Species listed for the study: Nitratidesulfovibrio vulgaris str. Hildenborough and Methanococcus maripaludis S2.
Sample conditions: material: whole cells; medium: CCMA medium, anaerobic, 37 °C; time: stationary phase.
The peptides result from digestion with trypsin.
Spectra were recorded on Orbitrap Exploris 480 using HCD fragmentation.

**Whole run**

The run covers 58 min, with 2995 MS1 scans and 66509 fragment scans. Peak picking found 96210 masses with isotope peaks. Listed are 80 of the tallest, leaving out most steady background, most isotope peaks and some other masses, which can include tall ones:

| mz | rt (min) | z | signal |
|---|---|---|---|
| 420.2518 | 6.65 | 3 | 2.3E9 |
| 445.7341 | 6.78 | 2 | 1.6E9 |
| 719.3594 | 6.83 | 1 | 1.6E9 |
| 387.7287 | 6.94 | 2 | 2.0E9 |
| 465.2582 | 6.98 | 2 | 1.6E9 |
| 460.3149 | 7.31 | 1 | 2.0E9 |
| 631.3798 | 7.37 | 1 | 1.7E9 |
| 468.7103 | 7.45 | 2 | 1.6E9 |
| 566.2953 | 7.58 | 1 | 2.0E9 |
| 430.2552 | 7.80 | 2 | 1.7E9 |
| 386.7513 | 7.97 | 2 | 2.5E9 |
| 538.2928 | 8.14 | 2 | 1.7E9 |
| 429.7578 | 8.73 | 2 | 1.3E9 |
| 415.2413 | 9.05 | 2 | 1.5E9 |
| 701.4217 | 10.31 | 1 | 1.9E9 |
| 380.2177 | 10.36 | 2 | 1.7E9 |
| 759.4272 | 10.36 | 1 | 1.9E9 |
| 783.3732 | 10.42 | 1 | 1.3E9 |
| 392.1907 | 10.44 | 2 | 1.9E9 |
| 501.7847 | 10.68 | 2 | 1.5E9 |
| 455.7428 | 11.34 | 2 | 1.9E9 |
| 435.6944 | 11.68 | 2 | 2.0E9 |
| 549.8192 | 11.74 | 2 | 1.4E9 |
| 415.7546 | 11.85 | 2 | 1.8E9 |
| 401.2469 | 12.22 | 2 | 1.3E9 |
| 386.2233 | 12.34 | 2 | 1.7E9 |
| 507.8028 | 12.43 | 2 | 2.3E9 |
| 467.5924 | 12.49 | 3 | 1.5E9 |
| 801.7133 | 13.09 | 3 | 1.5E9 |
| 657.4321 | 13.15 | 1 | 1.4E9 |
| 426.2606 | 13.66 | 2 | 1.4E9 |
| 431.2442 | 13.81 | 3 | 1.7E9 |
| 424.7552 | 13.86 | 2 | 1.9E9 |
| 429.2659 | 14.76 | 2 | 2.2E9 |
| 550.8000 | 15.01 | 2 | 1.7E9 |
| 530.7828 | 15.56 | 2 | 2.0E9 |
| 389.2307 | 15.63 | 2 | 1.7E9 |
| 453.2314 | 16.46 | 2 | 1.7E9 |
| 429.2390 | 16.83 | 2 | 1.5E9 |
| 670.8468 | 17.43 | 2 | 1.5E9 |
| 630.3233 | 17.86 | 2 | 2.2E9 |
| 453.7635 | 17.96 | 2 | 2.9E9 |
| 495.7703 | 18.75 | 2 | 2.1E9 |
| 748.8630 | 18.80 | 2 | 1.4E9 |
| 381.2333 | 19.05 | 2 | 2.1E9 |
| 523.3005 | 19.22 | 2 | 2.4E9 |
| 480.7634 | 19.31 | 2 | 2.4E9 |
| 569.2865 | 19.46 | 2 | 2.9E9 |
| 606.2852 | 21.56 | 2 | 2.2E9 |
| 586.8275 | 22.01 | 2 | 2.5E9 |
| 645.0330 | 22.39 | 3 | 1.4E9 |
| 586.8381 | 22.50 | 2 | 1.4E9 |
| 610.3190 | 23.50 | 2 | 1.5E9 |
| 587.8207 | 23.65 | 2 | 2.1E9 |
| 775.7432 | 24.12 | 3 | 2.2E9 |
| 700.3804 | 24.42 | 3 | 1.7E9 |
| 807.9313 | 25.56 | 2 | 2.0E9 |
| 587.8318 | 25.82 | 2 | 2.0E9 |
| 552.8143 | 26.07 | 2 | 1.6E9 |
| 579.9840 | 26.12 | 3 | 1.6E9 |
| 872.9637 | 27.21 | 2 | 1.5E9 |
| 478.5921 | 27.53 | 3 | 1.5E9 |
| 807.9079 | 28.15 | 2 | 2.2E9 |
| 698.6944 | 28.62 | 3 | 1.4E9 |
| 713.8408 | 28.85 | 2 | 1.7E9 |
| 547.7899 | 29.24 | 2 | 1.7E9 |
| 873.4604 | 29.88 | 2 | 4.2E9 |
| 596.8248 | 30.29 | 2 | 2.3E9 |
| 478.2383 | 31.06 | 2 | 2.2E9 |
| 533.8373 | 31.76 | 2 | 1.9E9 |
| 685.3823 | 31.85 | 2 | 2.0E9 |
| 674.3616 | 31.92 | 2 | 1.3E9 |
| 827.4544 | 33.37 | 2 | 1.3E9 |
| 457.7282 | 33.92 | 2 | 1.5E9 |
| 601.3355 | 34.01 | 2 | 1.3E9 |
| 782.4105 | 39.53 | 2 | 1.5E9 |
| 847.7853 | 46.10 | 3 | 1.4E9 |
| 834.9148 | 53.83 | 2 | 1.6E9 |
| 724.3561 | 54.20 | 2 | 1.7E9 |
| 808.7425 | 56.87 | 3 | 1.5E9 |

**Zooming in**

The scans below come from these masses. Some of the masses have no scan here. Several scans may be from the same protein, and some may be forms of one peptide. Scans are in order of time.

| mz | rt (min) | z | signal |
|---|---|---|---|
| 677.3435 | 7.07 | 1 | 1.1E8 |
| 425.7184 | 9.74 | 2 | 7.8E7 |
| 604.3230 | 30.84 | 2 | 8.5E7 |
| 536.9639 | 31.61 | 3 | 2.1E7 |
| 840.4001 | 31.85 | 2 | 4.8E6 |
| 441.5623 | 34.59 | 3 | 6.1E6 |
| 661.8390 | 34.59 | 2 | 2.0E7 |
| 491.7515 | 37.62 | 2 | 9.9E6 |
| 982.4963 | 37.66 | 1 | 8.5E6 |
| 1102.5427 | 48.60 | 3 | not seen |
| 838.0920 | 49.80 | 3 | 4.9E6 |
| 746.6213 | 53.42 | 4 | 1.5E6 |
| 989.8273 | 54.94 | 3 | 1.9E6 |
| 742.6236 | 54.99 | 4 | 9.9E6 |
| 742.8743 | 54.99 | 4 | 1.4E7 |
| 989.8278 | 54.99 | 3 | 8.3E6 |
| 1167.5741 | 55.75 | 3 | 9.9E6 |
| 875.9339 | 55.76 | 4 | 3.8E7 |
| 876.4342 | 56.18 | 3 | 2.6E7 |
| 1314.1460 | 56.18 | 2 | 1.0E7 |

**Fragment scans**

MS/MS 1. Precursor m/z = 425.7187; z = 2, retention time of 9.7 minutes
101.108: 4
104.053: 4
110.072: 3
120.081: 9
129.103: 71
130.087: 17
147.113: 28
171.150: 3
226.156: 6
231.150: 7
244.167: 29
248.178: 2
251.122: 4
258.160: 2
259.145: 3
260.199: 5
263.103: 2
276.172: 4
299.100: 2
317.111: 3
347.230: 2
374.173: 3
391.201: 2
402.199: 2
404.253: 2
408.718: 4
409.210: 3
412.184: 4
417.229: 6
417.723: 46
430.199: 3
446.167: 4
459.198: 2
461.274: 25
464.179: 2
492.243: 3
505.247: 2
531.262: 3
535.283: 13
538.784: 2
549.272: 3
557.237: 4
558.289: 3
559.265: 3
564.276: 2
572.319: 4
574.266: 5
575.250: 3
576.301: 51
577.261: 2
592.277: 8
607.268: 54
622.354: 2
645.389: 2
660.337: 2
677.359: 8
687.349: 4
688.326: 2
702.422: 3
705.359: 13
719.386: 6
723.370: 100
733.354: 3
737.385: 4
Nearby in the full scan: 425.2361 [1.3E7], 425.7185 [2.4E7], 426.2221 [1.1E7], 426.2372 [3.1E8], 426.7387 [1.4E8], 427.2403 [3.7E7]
First choice: MFGRDPK (0.95)
Peak labels: [(147.113, "y1"), (244.167, "y2"), (572.319, "y5"), (719.386, "y6"), (492.243, "b4"), (607.268, "b5"), (129.103, "y1-H2O"), (130.087, "y1-NH3"), (226.156, "y2-H2O"), (251.122, "a2"), (101.108, "immonium K"), (104.053, "immonium M"), (120.081, "immonium F")]

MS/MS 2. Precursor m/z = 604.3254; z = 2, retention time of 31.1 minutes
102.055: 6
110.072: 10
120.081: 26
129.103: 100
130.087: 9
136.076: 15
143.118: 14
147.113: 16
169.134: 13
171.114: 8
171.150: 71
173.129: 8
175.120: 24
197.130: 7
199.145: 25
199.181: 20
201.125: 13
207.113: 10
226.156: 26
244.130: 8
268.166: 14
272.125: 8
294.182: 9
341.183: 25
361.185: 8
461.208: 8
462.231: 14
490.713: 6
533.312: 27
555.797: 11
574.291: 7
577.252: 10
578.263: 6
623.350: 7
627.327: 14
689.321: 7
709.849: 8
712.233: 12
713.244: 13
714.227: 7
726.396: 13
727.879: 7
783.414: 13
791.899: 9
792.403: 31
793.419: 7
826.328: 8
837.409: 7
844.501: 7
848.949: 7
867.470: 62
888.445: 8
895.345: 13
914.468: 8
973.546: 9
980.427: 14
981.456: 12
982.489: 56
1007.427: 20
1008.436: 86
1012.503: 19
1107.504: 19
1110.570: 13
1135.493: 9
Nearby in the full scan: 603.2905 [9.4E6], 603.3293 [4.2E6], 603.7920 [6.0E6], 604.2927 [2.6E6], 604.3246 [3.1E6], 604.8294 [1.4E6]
First choice: PKDPFSEIFK (0.99)
Peak labels: [(147.113, "y1"), (294.182, "y2"), (623.350, "y5"), (867.470, "y7"), (982.489, "y8"), (1110.570, "y9"), (555.797, "y9++"), (226.156, "b2"), (341.183, "b3"), (914.468, "b8"), (129.103, "y1-H2O"), (130.087, "y1-NH3"), (461.208, "internal PFSE"), (574.291, "internal PFSEI"), (102.055, "immonium E"), (120.081, "immonium F")]

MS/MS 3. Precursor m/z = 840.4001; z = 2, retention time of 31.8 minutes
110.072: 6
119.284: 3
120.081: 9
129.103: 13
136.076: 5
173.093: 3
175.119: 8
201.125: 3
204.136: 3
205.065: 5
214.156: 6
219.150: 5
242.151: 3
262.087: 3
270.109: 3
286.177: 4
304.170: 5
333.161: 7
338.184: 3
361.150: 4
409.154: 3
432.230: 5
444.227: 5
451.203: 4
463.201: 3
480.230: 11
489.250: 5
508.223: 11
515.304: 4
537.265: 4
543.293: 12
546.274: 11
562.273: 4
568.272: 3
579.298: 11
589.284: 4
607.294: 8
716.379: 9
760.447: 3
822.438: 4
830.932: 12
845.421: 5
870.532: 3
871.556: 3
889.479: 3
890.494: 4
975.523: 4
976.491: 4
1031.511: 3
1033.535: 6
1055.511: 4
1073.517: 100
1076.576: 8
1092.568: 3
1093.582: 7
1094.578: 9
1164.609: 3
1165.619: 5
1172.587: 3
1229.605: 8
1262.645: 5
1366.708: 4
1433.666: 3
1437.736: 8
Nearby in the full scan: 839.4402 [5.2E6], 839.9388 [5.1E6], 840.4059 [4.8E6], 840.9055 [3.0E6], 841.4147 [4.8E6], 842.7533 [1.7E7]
First choice: VFGM(ox)GVPMEGLGGPMGK (0.90)
Peak labels: [(204.136, "y2"), (432.230, "y4"), (489.250, "y5"), (546.274, "y6"), (716.379, "y8"), (845.421, "y9"), (1073.517, "y11"), (537.265, "y11++"), (1172.587, "y12"), (1229.605, "y13"), (1433.666, "y15"), (304.170, "b3"), (451.203, "b4"), (508.223, "b5"), (607.294, "b6"), (129.103, "y1-H2O"), (1055.511, "y11-H2O"), (444.227, "b5-CH4SO"), (543.293, "b6-CH4SO"), (589.284, "b6-H2O"), (219.150, "a2"), (480.230, "a5"), (579.298, "a6"), (205.065, "internal GM(ox)"), (262.087, "internal GM(ox)G"), (409.154, "internal FGM(ox)G"), (120.081, "immonium F")]

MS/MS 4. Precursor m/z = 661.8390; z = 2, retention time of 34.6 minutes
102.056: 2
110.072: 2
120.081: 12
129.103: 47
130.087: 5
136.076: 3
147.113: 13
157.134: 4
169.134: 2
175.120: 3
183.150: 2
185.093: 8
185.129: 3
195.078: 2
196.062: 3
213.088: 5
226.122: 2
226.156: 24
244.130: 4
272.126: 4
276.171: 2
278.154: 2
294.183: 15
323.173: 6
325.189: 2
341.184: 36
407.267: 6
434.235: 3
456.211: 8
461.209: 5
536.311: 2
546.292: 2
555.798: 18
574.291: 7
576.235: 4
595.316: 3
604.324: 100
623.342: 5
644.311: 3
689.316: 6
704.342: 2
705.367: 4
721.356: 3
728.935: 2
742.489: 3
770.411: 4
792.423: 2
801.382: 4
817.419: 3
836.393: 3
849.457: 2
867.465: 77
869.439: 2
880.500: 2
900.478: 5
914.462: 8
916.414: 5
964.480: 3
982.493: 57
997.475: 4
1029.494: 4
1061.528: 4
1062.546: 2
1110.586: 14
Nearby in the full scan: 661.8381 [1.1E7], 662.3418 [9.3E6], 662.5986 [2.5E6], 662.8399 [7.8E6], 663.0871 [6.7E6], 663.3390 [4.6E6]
Compared with scan 2, the neutral mass is about 115.03 Da heavier. Shared peaks include scan 2's y1, y2, y5, y7, y8, y9 and y9++. Moved by the same mass: that scan's b2 to 341.184 (b3 here), b3 to 456.211 (b4 here), b8 to 1029.494 (b9 here).
First choice: DPKDPFSEIFK (0.99)
Peak labels: [(147.113, "y1"), (294.183, "y2"), (407.267, "y3"), (536.311, "y4"), (623.342, "y5"), (770.411, "y6"), (867.465, "y7"), (434.235, "y7++"), (982.493, "y8"), (1110.586, "y9"), (555.798, "y9++"), (604.324, "y10++"), (213.088, "b2"), (341.184, "b3"), (456.211, "b4"), (916.414, "b8"), (1029.494, "b9"), (129.103, "y1-H2O"), (130.087, "y1-NH3"), (276.171, "y2-H2O"), (849.457, "y7-H2O"), (964.480, "y8-H2O"), (595.316, "y10-H2O++"), (195.078, "b2-H2O"), (323.173, "b3-H2O"), (185.093, "a2"), (226.156, "internal PK"), (244.130, "internal KD"), (461.209, "internal PFSE"), (574.291, "internal PFSEI"), (721.356, "internal PFSEIF"), (102.056, "immonium E"), (120.081, "immonium F")]

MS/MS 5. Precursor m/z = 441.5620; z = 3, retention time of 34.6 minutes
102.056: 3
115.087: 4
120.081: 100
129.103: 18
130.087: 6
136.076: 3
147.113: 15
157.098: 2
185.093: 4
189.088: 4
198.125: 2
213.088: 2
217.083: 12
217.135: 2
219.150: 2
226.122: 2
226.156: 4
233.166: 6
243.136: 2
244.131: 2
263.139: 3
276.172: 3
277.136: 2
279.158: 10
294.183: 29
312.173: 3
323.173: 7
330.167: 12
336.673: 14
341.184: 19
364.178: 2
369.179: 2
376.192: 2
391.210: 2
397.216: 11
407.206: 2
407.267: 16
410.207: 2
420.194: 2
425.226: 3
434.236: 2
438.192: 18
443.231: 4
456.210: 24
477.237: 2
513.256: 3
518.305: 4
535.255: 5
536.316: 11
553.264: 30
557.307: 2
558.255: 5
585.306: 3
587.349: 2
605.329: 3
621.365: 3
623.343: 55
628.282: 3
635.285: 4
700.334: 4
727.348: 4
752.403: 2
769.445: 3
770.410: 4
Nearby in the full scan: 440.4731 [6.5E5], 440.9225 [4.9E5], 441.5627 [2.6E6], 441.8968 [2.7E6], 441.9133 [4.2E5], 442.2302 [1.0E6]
Same neutral mass as scan 4, at another charge and at about the same time. The peaks in common include scan 4's b4, y1, y2, y3, y4, y5, y6 and y7++.
First choice: DPKDPFSEIFK (0.99)
Peak labels: [(147.113, "y1"), (294.183, "y2"), (407.267, "y3"), (536.316, "y4"), (623.343, "y5"), (312.173, "y5++"), (770.410, "y6"), (434.236, "y7++"), (213.088, "b2"), (341.184, "b3"), (456.210, "b4"), (553.264, "b5"), (277.136, "b5++"), (700.334, "b6"), (129.103, "y1-H2O"), (130.087, "y1-NH3"), (276.172, "y2-H2O"), (518.305, "y4-H2O"), (605.329, "y5-H2O"), (752.403, "y6-H2O"), (323.173, "b3-H2O"), (535.255, "b5-H2O"), (185.093, "a2"), (189.088, "internal SE-CO"), (217.083, "internal SE"), (226.156, "internal PK"), (243.136, "internal EI"), (244.131, "internal KD"), (330.167, "internal SEI"), (477.237, "internal FSEI"), (585.306, "internal PKDPF"), (102.056, "immonium E"), (120.081, "immonium F")]

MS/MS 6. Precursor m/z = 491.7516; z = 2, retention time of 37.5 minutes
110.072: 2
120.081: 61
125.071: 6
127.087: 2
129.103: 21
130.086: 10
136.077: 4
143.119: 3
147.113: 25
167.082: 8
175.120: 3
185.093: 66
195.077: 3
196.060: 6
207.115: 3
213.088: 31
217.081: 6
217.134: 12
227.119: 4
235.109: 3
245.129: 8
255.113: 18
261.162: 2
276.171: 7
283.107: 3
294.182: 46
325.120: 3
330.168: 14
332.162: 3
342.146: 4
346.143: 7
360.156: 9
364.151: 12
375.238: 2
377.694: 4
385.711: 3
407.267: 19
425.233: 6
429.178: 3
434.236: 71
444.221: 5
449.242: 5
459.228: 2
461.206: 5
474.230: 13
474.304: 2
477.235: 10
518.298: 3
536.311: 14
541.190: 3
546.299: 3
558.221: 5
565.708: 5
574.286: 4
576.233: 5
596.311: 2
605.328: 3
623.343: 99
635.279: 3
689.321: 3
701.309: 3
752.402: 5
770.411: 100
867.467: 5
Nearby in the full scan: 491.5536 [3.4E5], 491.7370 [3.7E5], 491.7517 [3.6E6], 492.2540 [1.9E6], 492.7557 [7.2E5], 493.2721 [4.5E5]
Compared with scan 2, this peptide measures about 225.15 Da lighter. The peaks in common include scan 2's y1, y2, y5 and y7. Shifted by that mass: that scan's b8 to 689.321 (b6 here).
First choice: DPFSEIFK (0.99)
Peak labels: [(147.113, "y1"), (294.182, "y2"), (407.267, "y3"), (536.311, "y4"), (623.343, "y5"), (770.411, "y6"), (385.711, "y6++"), (867.467, "y7"), (434.236, "y7++"), (213.088, "b2"), (360.156, "b3"), (576.233, "b5"), (689.321, "b6"), (129.103, "y1-H2O"), (130.086, "y1-NH3"), (276.171, "y2-H2O"), (518.298, "y4-H2O"), (605.328, "y5-H2O"), (752.402, "y6-H2O"), (425.233, "y7-H2O++"), (195.077, "b2-H2O"), (342.146, "b3-H2O"), (429.178, "b4-H2O"), (558.221, "b5-H2O"), (185.093, "a2"), (332.162, "a3"), (207.115, "internal FS-CO"), (217.081, "internal SE"), (217.134, "internal PF-CO"), (235.109, "internal FS"), (245.129, "internal PF"), (261.162, "internal IF"), (330.168, "internal SEI"), (346.143, "internal FSE-H2O"), (364.151, "internal FSE"), (461.206, "internal PFSE"), (477.235, "internal FSEI"), (574.286, "internal PFSEI"), (120.081, "immonium F")]

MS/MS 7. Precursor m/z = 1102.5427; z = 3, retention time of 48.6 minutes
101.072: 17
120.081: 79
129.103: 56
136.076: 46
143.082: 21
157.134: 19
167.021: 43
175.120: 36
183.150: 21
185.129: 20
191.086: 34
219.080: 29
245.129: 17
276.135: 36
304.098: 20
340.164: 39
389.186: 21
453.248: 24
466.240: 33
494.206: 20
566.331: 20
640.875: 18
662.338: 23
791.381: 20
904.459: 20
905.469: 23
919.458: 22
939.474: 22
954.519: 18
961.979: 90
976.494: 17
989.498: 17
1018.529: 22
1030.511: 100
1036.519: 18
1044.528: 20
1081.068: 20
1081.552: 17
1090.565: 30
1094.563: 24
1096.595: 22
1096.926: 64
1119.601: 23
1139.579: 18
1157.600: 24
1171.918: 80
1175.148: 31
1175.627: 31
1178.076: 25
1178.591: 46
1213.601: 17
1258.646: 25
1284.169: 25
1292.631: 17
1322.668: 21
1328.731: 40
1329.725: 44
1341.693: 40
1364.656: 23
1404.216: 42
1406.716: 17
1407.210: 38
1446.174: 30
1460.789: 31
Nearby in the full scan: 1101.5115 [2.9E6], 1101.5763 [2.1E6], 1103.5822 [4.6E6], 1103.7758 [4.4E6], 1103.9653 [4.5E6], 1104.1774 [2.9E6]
First choice: SMFQMNSMGLEISGKGFMPITLIEGDETIK selected as M+1 (0.35); alternatively SMFQMN(deam)SMGLEISGKGFMPITLIEGDETIK (0.25)
The extra dalton could be deamidation or an isotope peak.
Peak labels for the leading candidate: [(662.338, "y6"), (791.381, "y7"), (904.459, "y8"), (1328.731, "y12"), (219.080, "b2"), (494.206, "b4"), (129.103, "y1-H2O"), (1081.068, "y20-NH3++"), (191.086, "a2"), (101.072, "immonium Q"), (120.081, "immonium F"), (905.469, "y8 isotope"), (1329.725, "y12 isotope")]

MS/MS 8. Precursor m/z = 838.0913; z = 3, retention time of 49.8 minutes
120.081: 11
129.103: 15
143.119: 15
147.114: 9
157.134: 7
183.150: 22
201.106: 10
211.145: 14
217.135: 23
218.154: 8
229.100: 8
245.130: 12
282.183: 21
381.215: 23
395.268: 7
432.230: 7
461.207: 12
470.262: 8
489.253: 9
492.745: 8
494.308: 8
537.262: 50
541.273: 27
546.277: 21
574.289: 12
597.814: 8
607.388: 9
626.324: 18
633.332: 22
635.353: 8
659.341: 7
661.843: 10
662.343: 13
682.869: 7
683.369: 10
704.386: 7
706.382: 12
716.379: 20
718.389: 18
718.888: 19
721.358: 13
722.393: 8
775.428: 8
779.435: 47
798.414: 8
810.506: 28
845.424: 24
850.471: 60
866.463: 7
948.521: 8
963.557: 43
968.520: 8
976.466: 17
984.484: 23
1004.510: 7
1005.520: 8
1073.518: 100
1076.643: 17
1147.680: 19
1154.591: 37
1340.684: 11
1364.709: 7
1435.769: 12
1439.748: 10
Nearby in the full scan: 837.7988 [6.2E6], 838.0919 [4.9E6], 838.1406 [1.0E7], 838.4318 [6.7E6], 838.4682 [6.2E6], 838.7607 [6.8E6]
Against scan 3, this peptide measures about 832.47 Da heavier. The peaks in common include that scan's y4, y5, y6, y8, y9, y11 and y11++. Shifted by that mass: scan 3's b5 to 1340.684 (b12 here), b6 to 1439.748 (b13 here).
First choice: PFSEIFKVFGMGVPMEGLGGPMGK (0.99)
Peak labels: [(147.114, "y1"), (432.230, "y4"), (489.253, "y5"), (546.277, "y6"), (716.379, "y8"), (845.424, "y9"), (976.466, "y10"), (1073.518, "y11"), (537.262, "y11++"), (245.130, "b2"), (461.207, "b4"), (574.289, "b5"), (721.358, "b6"), (948.521, "b8"), (1340.684, "b12"), (1439.748, "b13"), (129.103, "y1-H2O"), (633.332, "b11-H2O++"), (661.843, "b12-H2O++"), (217.135, "a2"), (201.106, "internal PM-CO"), (229.100, "internal PM"), (120.081, "immonium F"), (662.343, "b12-H2O++ isotope")]

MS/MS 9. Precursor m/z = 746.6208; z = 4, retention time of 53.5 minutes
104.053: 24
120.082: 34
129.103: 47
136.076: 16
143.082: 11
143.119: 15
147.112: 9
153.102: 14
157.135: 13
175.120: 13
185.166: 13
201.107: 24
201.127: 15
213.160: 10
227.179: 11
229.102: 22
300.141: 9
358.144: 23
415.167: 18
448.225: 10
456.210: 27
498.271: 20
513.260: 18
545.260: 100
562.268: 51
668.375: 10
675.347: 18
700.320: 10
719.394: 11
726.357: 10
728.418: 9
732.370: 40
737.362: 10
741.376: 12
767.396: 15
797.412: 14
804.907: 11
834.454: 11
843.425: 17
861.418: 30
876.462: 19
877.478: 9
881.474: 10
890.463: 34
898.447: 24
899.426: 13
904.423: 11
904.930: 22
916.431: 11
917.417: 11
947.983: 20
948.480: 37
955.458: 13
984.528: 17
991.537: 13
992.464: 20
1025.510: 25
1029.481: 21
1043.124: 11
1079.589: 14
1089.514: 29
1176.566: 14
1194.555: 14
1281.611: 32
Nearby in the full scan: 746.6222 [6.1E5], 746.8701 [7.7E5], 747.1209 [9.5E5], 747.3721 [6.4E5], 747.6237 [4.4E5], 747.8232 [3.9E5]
Relative to scan 5, this peptide measures about 1660.79 Da heavier. Shared peaks include that scan's b4, b6 and y1.
First choice: DPKDPFSEIFKVFGMGVPMEGLGGPM(ox)GK (0.90)
Peak labels: [(147.112, "y1"), (448.225, "y4"), (562.268, "y6"), (675.347, "y7"), (732.370, "y8"), (861.418, "y9"), (992.464, "y10"), (1089.514, "y11"), (545.260, "y11++"), (843.425, "y24+++"), (456.210, "b4"), (700.320, "b6"), (1029.481, "b9"), (1176.566, "b10"), (898.447, "b16++"), (947.983, "b17++"), (129.103, "y1-H2O"), (498.271, "y6-CH4SO"), (668.375, "y8-CH4SO"), (513.260, "y11-CH4SO++"), (1025.510, "y20-H2O++"), (767.396, "b13-NH3++"), (201.107, "internal PM-CO"), (229.102, "internal PM"), (358.144, "internal PME"), (415.167, "internal PMEG"), (104.053, "immonium M"), (120.082, "immonium F"), (948.480, "b17++ isotope")]

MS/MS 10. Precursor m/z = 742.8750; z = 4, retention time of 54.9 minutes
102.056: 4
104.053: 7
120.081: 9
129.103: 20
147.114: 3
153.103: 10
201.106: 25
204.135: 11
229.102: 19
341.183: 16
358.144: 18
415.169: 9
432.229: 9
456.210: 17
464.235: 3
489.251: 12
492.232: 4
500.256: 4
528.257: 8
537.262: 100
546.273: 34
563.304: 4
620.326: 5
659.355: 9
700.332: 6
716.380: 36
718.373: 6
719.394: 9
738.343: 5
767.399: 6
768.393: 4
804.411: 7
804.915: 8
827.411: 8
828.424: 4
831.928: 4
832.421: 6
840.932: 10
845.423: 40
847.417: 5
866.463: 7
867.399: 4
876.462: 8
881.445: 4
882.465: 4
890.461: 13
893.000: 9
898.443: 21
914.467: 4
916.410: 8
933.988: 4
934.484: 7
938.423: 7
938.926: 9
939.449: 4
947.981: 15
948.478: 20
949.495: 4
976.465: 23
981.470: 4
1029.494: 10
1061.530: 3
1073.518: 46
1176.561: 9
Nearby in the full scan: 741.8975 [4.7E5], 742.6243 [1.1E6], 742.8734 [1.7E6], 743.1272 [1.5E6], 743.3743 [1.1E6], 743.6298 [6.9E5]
First choice: DPKDPFSEIFKVFGMGVPMEGLGGPMGK selected as M+1 (0.99)
Peak labels: [(147.114, "y1"), (204.135, "y2"), (432.229, "y4"), (489.251, "y5"), (546.273, "y6"), (659.355, "y7"), (716.380, "y8"), (845.423, "y9"), (976.465, "y10"), (1073.518, "y11"), (537.262, "y11++"), (341.183, "b3"), (456.210, "b4"), (700.332, "b6"), (916.410, "b8"), (1029.494, "b9"), (1176.561, "b10"), (804.411, "b14++"), (898.443, "b16++"), (947.981, "b17++"), (129.103, "y1-H2O"), (827.411, "y9-H2O"), (528.257, "y11-H2O++"), (201.106, "internal PM-CO"), (229.102, "internal PM"), (358.144, "internal PME"), (415.169, "internal PMEG"), (102.056, "immonium E"), (104.053, "immonium M"), (120.081, "immonium F"), (804.915, "b14++ isotope"), (948.478, "b17++ isotope")]

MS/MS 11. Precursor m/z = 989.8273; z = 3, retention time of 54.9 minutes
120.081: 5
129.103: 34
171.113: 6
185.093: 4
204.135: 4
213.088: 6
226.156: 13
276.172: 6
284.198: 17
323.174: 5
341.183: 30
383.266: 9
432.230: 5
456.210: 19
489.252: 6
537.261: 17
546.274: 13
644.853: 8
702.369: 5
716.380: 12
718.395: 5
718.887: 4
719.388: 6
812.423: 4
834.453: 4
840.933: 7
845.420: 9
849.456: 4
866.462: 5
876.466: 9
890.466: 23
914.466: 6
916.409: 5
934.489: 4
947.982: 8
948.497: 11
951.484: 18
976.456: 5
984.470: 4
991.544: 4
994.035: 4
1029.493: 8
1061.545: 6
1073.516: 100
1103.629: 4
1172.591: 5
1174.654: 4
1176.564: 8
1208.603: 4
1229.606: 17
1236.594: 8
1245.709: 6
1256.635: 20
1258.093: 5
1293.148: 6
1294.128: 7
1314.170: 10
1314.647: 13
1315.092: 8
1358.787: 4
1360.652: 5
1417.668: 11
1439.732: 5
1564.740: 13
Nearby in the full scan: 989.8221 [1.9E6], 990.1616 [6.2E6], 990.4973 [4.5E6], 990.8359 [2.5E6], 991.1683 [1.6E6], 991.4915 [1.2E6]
Against scan 9, this peptide measures about 15.99 Da lighter. The peaks in common include that scan's b4, b9, b10 and b17++. Shifted by that mass: that scan's y4 to 432.230, y6 to 546.274, y8 to 716.380, y9 to 845.420, y10 to 976.456.
First choice: DPKDPFSEIFKVFGMGVPMEGLGGPMGK (0.99)
Peak labels: [(204.135, "y2"), (432.230, "y4"), (489.252, "y5"), (546.274, "y6"), (716.380, "y8"), (845.420, "y9"), (976.456, "y10"), (1073.516, "y11"), (537.261, "y11++"), (1172.591, "y12"), (1229.606, "y13"), (1360.652, "y14"), (1417.668, "y15"), (1564.740, "y16"), (1256.635, "y24++"), (951.484, "y27+++"), (213.088, "b2"), (341.183, "b3"), (456.210, "b4"), (916.409, "b8"), (1029.493, "b9"), (1176.564, "b10"), (702.369, "b12++"), (947.982, "b17++"), (129.103, "y1-H2O"), (323.174, "b3-H2O"), (185.093, "a2"), (171.113, "internal GL"), (226.156, "internal PK"), (276.172, "internal FK"), (120.081, "immonium F")]

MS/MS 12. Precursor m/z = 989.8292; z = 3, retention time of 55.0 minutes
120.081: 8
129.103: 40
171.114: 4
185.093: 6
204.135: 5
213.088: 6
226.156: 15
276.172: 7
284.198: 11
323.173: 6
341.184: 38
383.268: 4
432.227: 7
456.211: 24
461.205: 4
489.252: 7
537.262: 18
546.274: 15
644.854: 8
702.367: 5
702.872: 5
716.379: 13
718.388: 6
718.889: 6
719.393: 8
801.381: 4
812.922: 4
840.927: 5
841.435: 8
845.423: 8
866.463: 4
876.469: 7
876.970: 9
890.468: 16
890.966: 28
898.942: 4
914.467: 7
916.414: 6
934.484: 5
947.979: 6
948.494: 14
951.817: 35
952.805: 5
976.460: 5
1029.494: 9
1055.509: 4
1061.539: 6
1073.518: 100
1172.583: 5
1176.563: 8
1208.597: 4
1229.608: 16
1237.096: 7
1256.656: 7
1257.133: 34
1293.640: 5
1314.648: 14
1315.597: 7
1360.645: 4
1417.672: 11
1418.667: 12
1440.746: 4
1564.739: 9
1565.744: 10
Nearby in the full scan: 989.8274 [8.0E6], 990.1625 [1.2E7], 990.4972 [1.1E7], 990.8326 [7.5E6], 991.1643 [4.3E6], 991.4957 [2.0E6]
The same precursor as scan 11 and at about the same time. The peaks in common include that scan's y10, y11, y11++, y12, y13, y14, y15 and y16.
First choice: DPKDPFSEIFKVFGMGVPMEGLGGPMGK (0.99)
Peak labels: [(204.135, "y2"), (432.227, "y4"), (489.252, "y5"), (546.274, "y6"), (716.379, "y8"), (845.423, "y9"), (976.460, "y10"), (1073.518, "y11"), (537.262, "y11++"), (1172.583, "y12"), (1229.608, "y13"), (1360.645, "y14"), (1417.672, "y15"), (1564.739, "y16"), (213.088, "b2"), (341.184, "b3"), (456.211, "b4"), (916.414, "b8"), (1029.494, "b9"), (1176.563, "b10"), (702.367, "b12++"), (947.979, "b17++"), (129.103, "y1-H2O"), (1055.509, "y11-H2O"), (323.173, "b3-H2O"), (185.093, "a2"), (171.114, "internal GL"), (226.156, "internal PK"), (276.172, "internal FK"), (461.205, "internal PFSE"), (120.081, "immonium F"), (702.872, "b12++ isotope"), (1418.667, "y15 isotope"), (1565.744, "y16 isotope")]

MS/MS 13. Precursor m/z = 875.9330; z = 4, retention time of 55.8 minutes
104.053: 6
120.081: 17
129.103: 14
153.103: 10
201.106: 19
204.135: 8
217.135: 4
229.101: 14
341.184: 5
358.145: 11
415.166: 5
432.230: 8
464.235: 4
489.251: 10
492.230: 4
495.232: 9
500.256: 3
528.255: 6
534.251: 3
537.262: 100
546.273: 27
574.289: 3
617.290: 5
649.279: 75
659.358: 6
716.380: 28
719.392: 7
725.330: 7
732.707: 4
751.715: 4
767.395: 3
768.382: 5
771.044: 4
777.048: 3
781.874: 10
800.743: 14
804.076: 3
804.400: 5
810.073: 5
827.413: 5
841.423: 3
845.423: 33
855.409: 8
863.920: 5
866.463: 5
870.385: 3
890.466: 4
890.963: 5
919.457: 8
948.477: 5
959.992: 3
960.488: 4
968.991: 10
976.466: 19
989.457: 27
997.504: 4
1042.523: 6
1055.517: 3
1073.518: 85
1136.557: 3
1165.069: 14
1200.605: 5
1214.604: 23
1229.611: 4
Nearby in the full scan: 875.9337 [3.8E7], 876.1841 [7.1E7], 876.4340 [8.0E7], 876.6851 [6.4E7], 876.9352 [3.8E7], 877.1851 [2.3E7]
Against scan 12, the neutral mass is about 533.24 Da heavier. The peaks in common include scan 12's y5, y6, y8, y9, y10, y11, y11++ and y13. Shifted by that mass, divided by the ion's charge: that scan's b4 to 989.457 (b8 here), b12++ to 968.991 (b16++ here), b17++ to 1214.604 (b21++ here).
First choice: (ac)-MFGRDPKDPFSEIFKVFGMGVPMEGLGGPMGK (0.98)
Peak labels: [(204.135, "y2"), (432.230, "y4"), (489.251, "y5"), (546.273, "y6"), (659.358, "y7"), (716.380, "y8"), (845.423, "y9"), (976.466, "y10"), (1073.518, "y11"), (537.262, "y11++"), (1229.611, "y13"), (534.251, "b4"), (649.279, "b5"), (989.457, "b8"), (495.232, "b8++"), (617.290, "b10++"), (725.330, "b12++"), (781.874, "b13++"), (855.409, "b14++"), (919.457, "b15++"), (968.991, "b16++"), (1042.523, "b17++"), (1136.557, "b19++"), (1165.069, "b20++"), (777.048, "b20+++"), (1214.604, "b21++"), (810.073, "b21+++"), (129.103, "y1-H2O"), (827.413, "y9-H2O"), (528.255, "y11-H2O++"), (959.992, "b16-H2O++"), (201.106, "internal PM-CO"), (229.101, "internal PM"), (341.184, "internal DPK"), (358.145, "internal PME"), (415.166, "internal PMEG"), (574.289, "internal PFSEI"), (104.053, "immonium M"), (120.081, "immonium F"), (960.488, "b16-H2O++ isotope")]

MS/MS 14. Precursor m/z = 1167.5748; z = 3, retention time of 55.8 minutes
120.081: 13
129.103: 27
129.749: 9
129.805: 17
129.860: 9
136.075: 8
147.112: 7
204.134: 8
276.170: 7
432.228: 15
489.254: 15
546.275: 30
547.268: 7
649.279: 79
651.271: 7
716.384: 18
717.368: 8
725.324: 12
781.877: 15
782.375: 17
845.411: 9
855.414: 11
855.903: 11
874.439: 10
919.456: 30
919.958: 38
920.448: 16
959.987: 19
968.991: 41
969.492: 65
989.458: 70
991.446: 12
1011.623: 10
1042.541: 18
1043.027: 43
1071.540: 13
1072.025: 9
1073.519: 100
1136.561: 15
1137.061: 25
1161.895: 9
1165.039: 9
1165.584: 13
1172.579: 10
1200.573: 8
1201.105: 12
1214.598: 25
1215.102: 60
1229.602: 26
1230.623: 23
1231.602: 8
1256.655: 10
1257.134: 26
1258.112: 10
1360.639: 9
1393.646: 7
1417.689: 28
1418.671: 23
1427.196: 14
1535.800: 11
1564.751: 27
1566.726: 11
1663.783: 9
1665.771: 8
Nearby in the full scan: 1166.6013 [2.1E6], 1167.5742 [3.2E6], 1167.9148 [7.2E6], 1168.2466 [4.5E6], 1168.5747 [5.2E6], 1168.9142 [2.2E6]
The same neutral mass as scan 13, at another charge and at about the same time. Shared peaks include that scan's y2, y4, y5, y6, y8, y9, y11 and y13.
First choice: (ac)-MFGRDPKDPFSEIFKVFGMGVPMEGLGGPMGK (0.80); alternatively MFGRDPK(ac)DPFSEIFKVFGMGVPMEGLGGPMGK (0.20)
The fragments leave the site open.
Peak labels for the leading candidate: [(147.112, "y1"), (204.134, "y2"), (432.228, "y4"), (489.254, "y5"), (546.275, "y6"), (716.384, "y8"), (845.411, "y9"), (1073.519, "y11"), (1172.579, "y12"), (1229.602, "y13"), (1360.639, "y14"), (1417.689, "y15"), (1564.751, "y16"), (1663.783, "y17"), (1256.655, "y24++"), (649.279, "b5"), (874.439, "b7"), (989.458, "b8"), (725.324, "b12++"), (781.877, "b13++"), (855.414, "b14++"), (919.456, "b15++"), (968.991, "b16++"), (1042.541, "b17++"), (1136.561, "b19++"), (1165.039, "b20++"), (1214.598, "b21++"), (129.103, "y1-H2O"), (959.987, "b16-H2O++"), (1161.895, "precursor-NH3+++"), (276.170, "internal FK"), (120.081, "immonium F"), (782.375, "b13++ isotope"), (919.958, "b15++ isotope"), (969.492, "b16++ isotope"), (1137.061, "b19++ isotope"), (1215.102, "b21++ isotope")]

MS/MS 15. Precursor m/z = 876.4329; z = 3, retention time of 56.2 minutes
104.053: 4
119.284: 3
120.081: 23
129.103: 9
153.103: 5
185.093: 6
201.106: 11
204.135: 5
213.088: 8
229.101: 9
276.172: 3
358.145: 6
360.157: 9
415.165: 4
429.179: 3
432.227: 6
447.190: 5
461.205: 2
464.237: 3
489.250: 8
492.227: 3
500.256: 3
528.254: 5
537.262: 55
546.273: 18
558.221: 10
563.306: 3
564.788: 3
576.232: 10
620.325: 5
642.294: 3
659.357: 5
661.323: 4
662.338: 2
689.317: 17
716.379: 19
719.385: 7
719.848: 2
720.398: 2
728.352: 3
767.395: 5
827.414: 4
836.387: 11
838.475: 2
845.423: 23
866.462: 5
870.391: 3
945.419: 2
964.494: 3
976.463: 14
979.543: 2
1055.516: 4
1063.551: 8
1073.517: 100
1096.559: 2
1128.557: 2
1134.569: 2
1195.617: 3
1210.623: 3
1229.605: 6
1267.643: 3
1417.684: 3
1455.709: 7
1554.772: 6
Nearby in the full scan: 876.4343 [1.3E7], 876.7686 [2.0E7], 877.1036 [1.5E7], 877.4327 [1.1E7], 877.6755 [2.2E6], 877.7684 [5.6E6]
Against scan 8, this peptide measures about 115.02 Da heavier. Shared peaks include that scan's y4, y5, y6, y8, y9, y10, y11 and y11++. Shifted by that mass: that scan's b2 to 360.157 (b3 here), b4 to 576.232 (b5 here), b5 to 689.317 (b6 here), b6 to 836.387 (b7 here), b8 to 1063.551 (b9 here).
First choice: DPFSEIFKVFGMGVPMEGLGGPMGK (0.99)
Peak labels: [(204.135, "y2"), (432.227, "y4"), (489.250, "y5"), (546.273, "y6"), (659.357, "y7"), (716.379, "y8"), (845.423, "y9"), (976.463, "y10"), (1073.517, "y11"), (537.262, "y11++"), (1229.605, "y13"), (1134.569, "y22++"), (213.088, "b2"), (360.157, "b3"), (447.190, "b4"), (576.232, "b5"), (689.317, "b6"), (836.387, "b7"), (1063.551, "b9"), (1210.623, "b10"), (1267.643, "b11"), (1455.709, "b13"), (728.352, "b13++"), (1554.772, "b14"), (129.103, "y1-H2O"), (827.414, "y9-H2O"), (1055.516, "y11-H2O"), (528.254, "y11-H2O++"), (429.179, "b4-H2O"), (558.221, "b5-H2O"), (719.848, "b13-NH3++"), (185.093, "a2"), (661.323, "a6"), (201.106, "internal PM-CO"), (229.101, "internal PM"), (276.172, "internal FK"), (358.145, "internal PME"), (415.165, "internal PMEG"), (461.205, "internal PFSE"), (104.053, "immonium M"), (120.081, "immonium F")]

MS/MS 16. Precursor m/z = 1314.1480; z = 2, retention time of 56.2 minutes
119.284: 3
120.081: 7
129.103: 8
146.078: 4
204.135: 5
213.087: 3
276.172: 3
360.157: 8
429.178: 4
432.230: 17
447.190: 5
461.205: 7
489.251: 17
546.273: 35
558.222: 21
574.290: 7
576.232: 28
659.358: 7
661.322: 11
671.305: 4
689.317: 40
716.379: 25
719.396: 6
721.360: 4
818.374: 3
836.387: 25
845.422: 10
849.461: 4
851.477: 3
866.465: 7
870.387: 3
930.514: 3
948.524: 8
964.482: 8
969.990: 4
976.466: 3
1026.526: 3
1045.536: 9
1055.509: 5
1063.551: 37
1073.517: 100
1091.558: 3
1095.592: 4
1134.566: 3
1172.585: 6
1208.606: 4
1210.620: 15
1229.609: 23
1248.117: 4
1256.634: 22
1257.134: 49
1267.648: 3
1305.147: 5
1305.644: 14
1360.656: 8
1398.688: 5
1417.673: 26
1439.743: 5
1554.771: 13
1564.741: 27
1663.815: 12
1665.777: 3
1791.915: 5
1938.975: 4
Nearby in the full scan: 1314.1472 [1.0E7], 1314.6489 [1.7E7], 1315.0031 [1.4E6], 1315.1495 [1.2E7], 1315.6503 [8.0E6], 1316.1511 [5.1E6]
The same neutral mass as scan 15, at another charge and at about the same time. The peaks in common include that scan's y6, y7, y8, y9, y10, y11, y13 and y22++.
First choice: DPFSEIFKVFGMGVPMEGLGGPMGK (0.99)
Peak labels: [(204.135, "y2"), (432.230, "y4"), (489.251, "y5"), (546.273, "y6"), (659.358, "y7"), (716.379, "y8"), (845.422, "y9"), (976.466, "y10"), (1073.517, "y11"), (1172.585, "y12"), (1229.609, "y13"), (1360.656, "y14"), (1417.673, "y15"), (1564.741, "y16"), (1663.815, "y17"), (1791.915, "y18"), (1938.975, "y19"), (969.990, "y19++"), (1026.526, "y20++"), (1134.566, "y22++"), (1256.634, "y24++"), (213.087, "b2"), (360.157, "b3"), (447.190, "b4"), (576.232, "b5"), (689.317, "b6"), (836.387, "b7"), (964.482, "b8"), (1063.551, "b9"), (1210.620, "b10"), (1267.648, "b11"), (1398.688, "b12"), (1554.771, "b14"), (129.103, "y1-H2O"), (1055.509, "y11-H2O"), (1248.117, "y24-NH3++"), (429.178, "b4-H2O"), (558.222, "b5-H2O"), (671.305, "b6-H2O"), (818.374, "b7-H2O"), (1045.536, "b9-H2O"), (661.322, "a6"), (1305.147, "precursor-H2O++"), (1305.644, "precursor-NH3++"), (276.172, "internal FK"), (461.205, "internal PFSE"), (574.290, "internal PFSEI"), (721.360, "internal PFSEIF"), (120.081, "immonium F"), (1257.134, "y24++ isotope")]

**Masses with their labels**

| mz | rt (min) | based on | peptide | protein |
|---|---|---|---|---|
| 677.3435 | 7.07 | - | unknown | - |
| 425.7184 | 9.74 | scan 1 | MFGRDPK | hsp20 |
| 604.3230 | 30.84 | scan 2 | PKDPFSEIFK | hsp20 |
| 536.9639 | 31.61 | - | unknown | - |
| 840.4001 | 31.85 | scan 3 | VFGM(ox)GVPMEGLGGPMGK | hsp20 |
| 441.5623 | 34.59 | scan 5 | DPKDPFSEIFK | hsp20 |
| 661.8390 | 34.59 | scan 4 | DPKDPFSEIFK | hsp20 |
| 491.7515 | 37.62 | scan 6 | DPFSEIFK | hsp20 |
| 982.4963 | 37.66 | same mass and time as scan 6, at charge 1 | DPFSEIFK | hsp20 |
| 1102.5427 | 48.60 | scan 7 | SMFQMNSMGLEISGKGFMPITLIEGDETIK selected as M+1 (only a guess) | hsp20, if the peptide is right |
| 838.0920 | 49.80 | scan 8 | PFSEIFKVFGMGVPMEGLGGPMGK | hsp20 |
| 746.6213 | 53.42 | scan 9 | DPKDPFSEIFKVFGMGVPMEGLGGPM(ox)GK | hsp20 |
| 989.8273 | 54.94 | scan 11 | DPKDPFSEIFKVFGMGVPMEGLGGPMGK | hsp20 |
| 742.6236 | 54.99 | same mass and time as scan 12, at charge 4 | DPKDPFSEIFKVFGMGVPMEGLGGPMGK | hsp20 |
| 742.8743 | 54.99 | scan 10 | DPKDPFSEIFKVFGMGVPMEGLGGPMGK selected as M+1 | hsp20 |
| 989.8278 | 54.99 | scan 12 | DPKDPFSEIFKVFGMGVPMEGLGGPMGK | hsp20 |
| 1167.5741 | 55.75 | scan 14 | (ac)-MFGRDPKDPFSEIFKVFGMGVPMEGLGGPMGK (site uncertain) | hsp20 |
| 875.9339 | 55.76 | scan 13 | (ac)-MFGRDPKDPFSEIFKVFGMGVPMEGLGGPMGK | hsp20 |
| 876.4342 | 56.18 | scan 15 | DPFSEIFKVFGMGVPMEGLGGPMGK | hsp20 |
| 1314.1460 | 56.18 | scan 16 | DPFSEIFKVFGMGVPMEGLGGPMGK | hsp20 |

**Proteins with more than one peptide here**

- Scans 1, 2, 3, 4, 5, 6, 8, 9, 10, 11, 12, 13, 14, 15 and 16: 9 peptides of Heat shock protein Hsp20 (hsp20, Q6LZE5, Methanococcus maripaludis). These scans cover residues 1-32 of its 154 residues. Scan 7 may belong here too.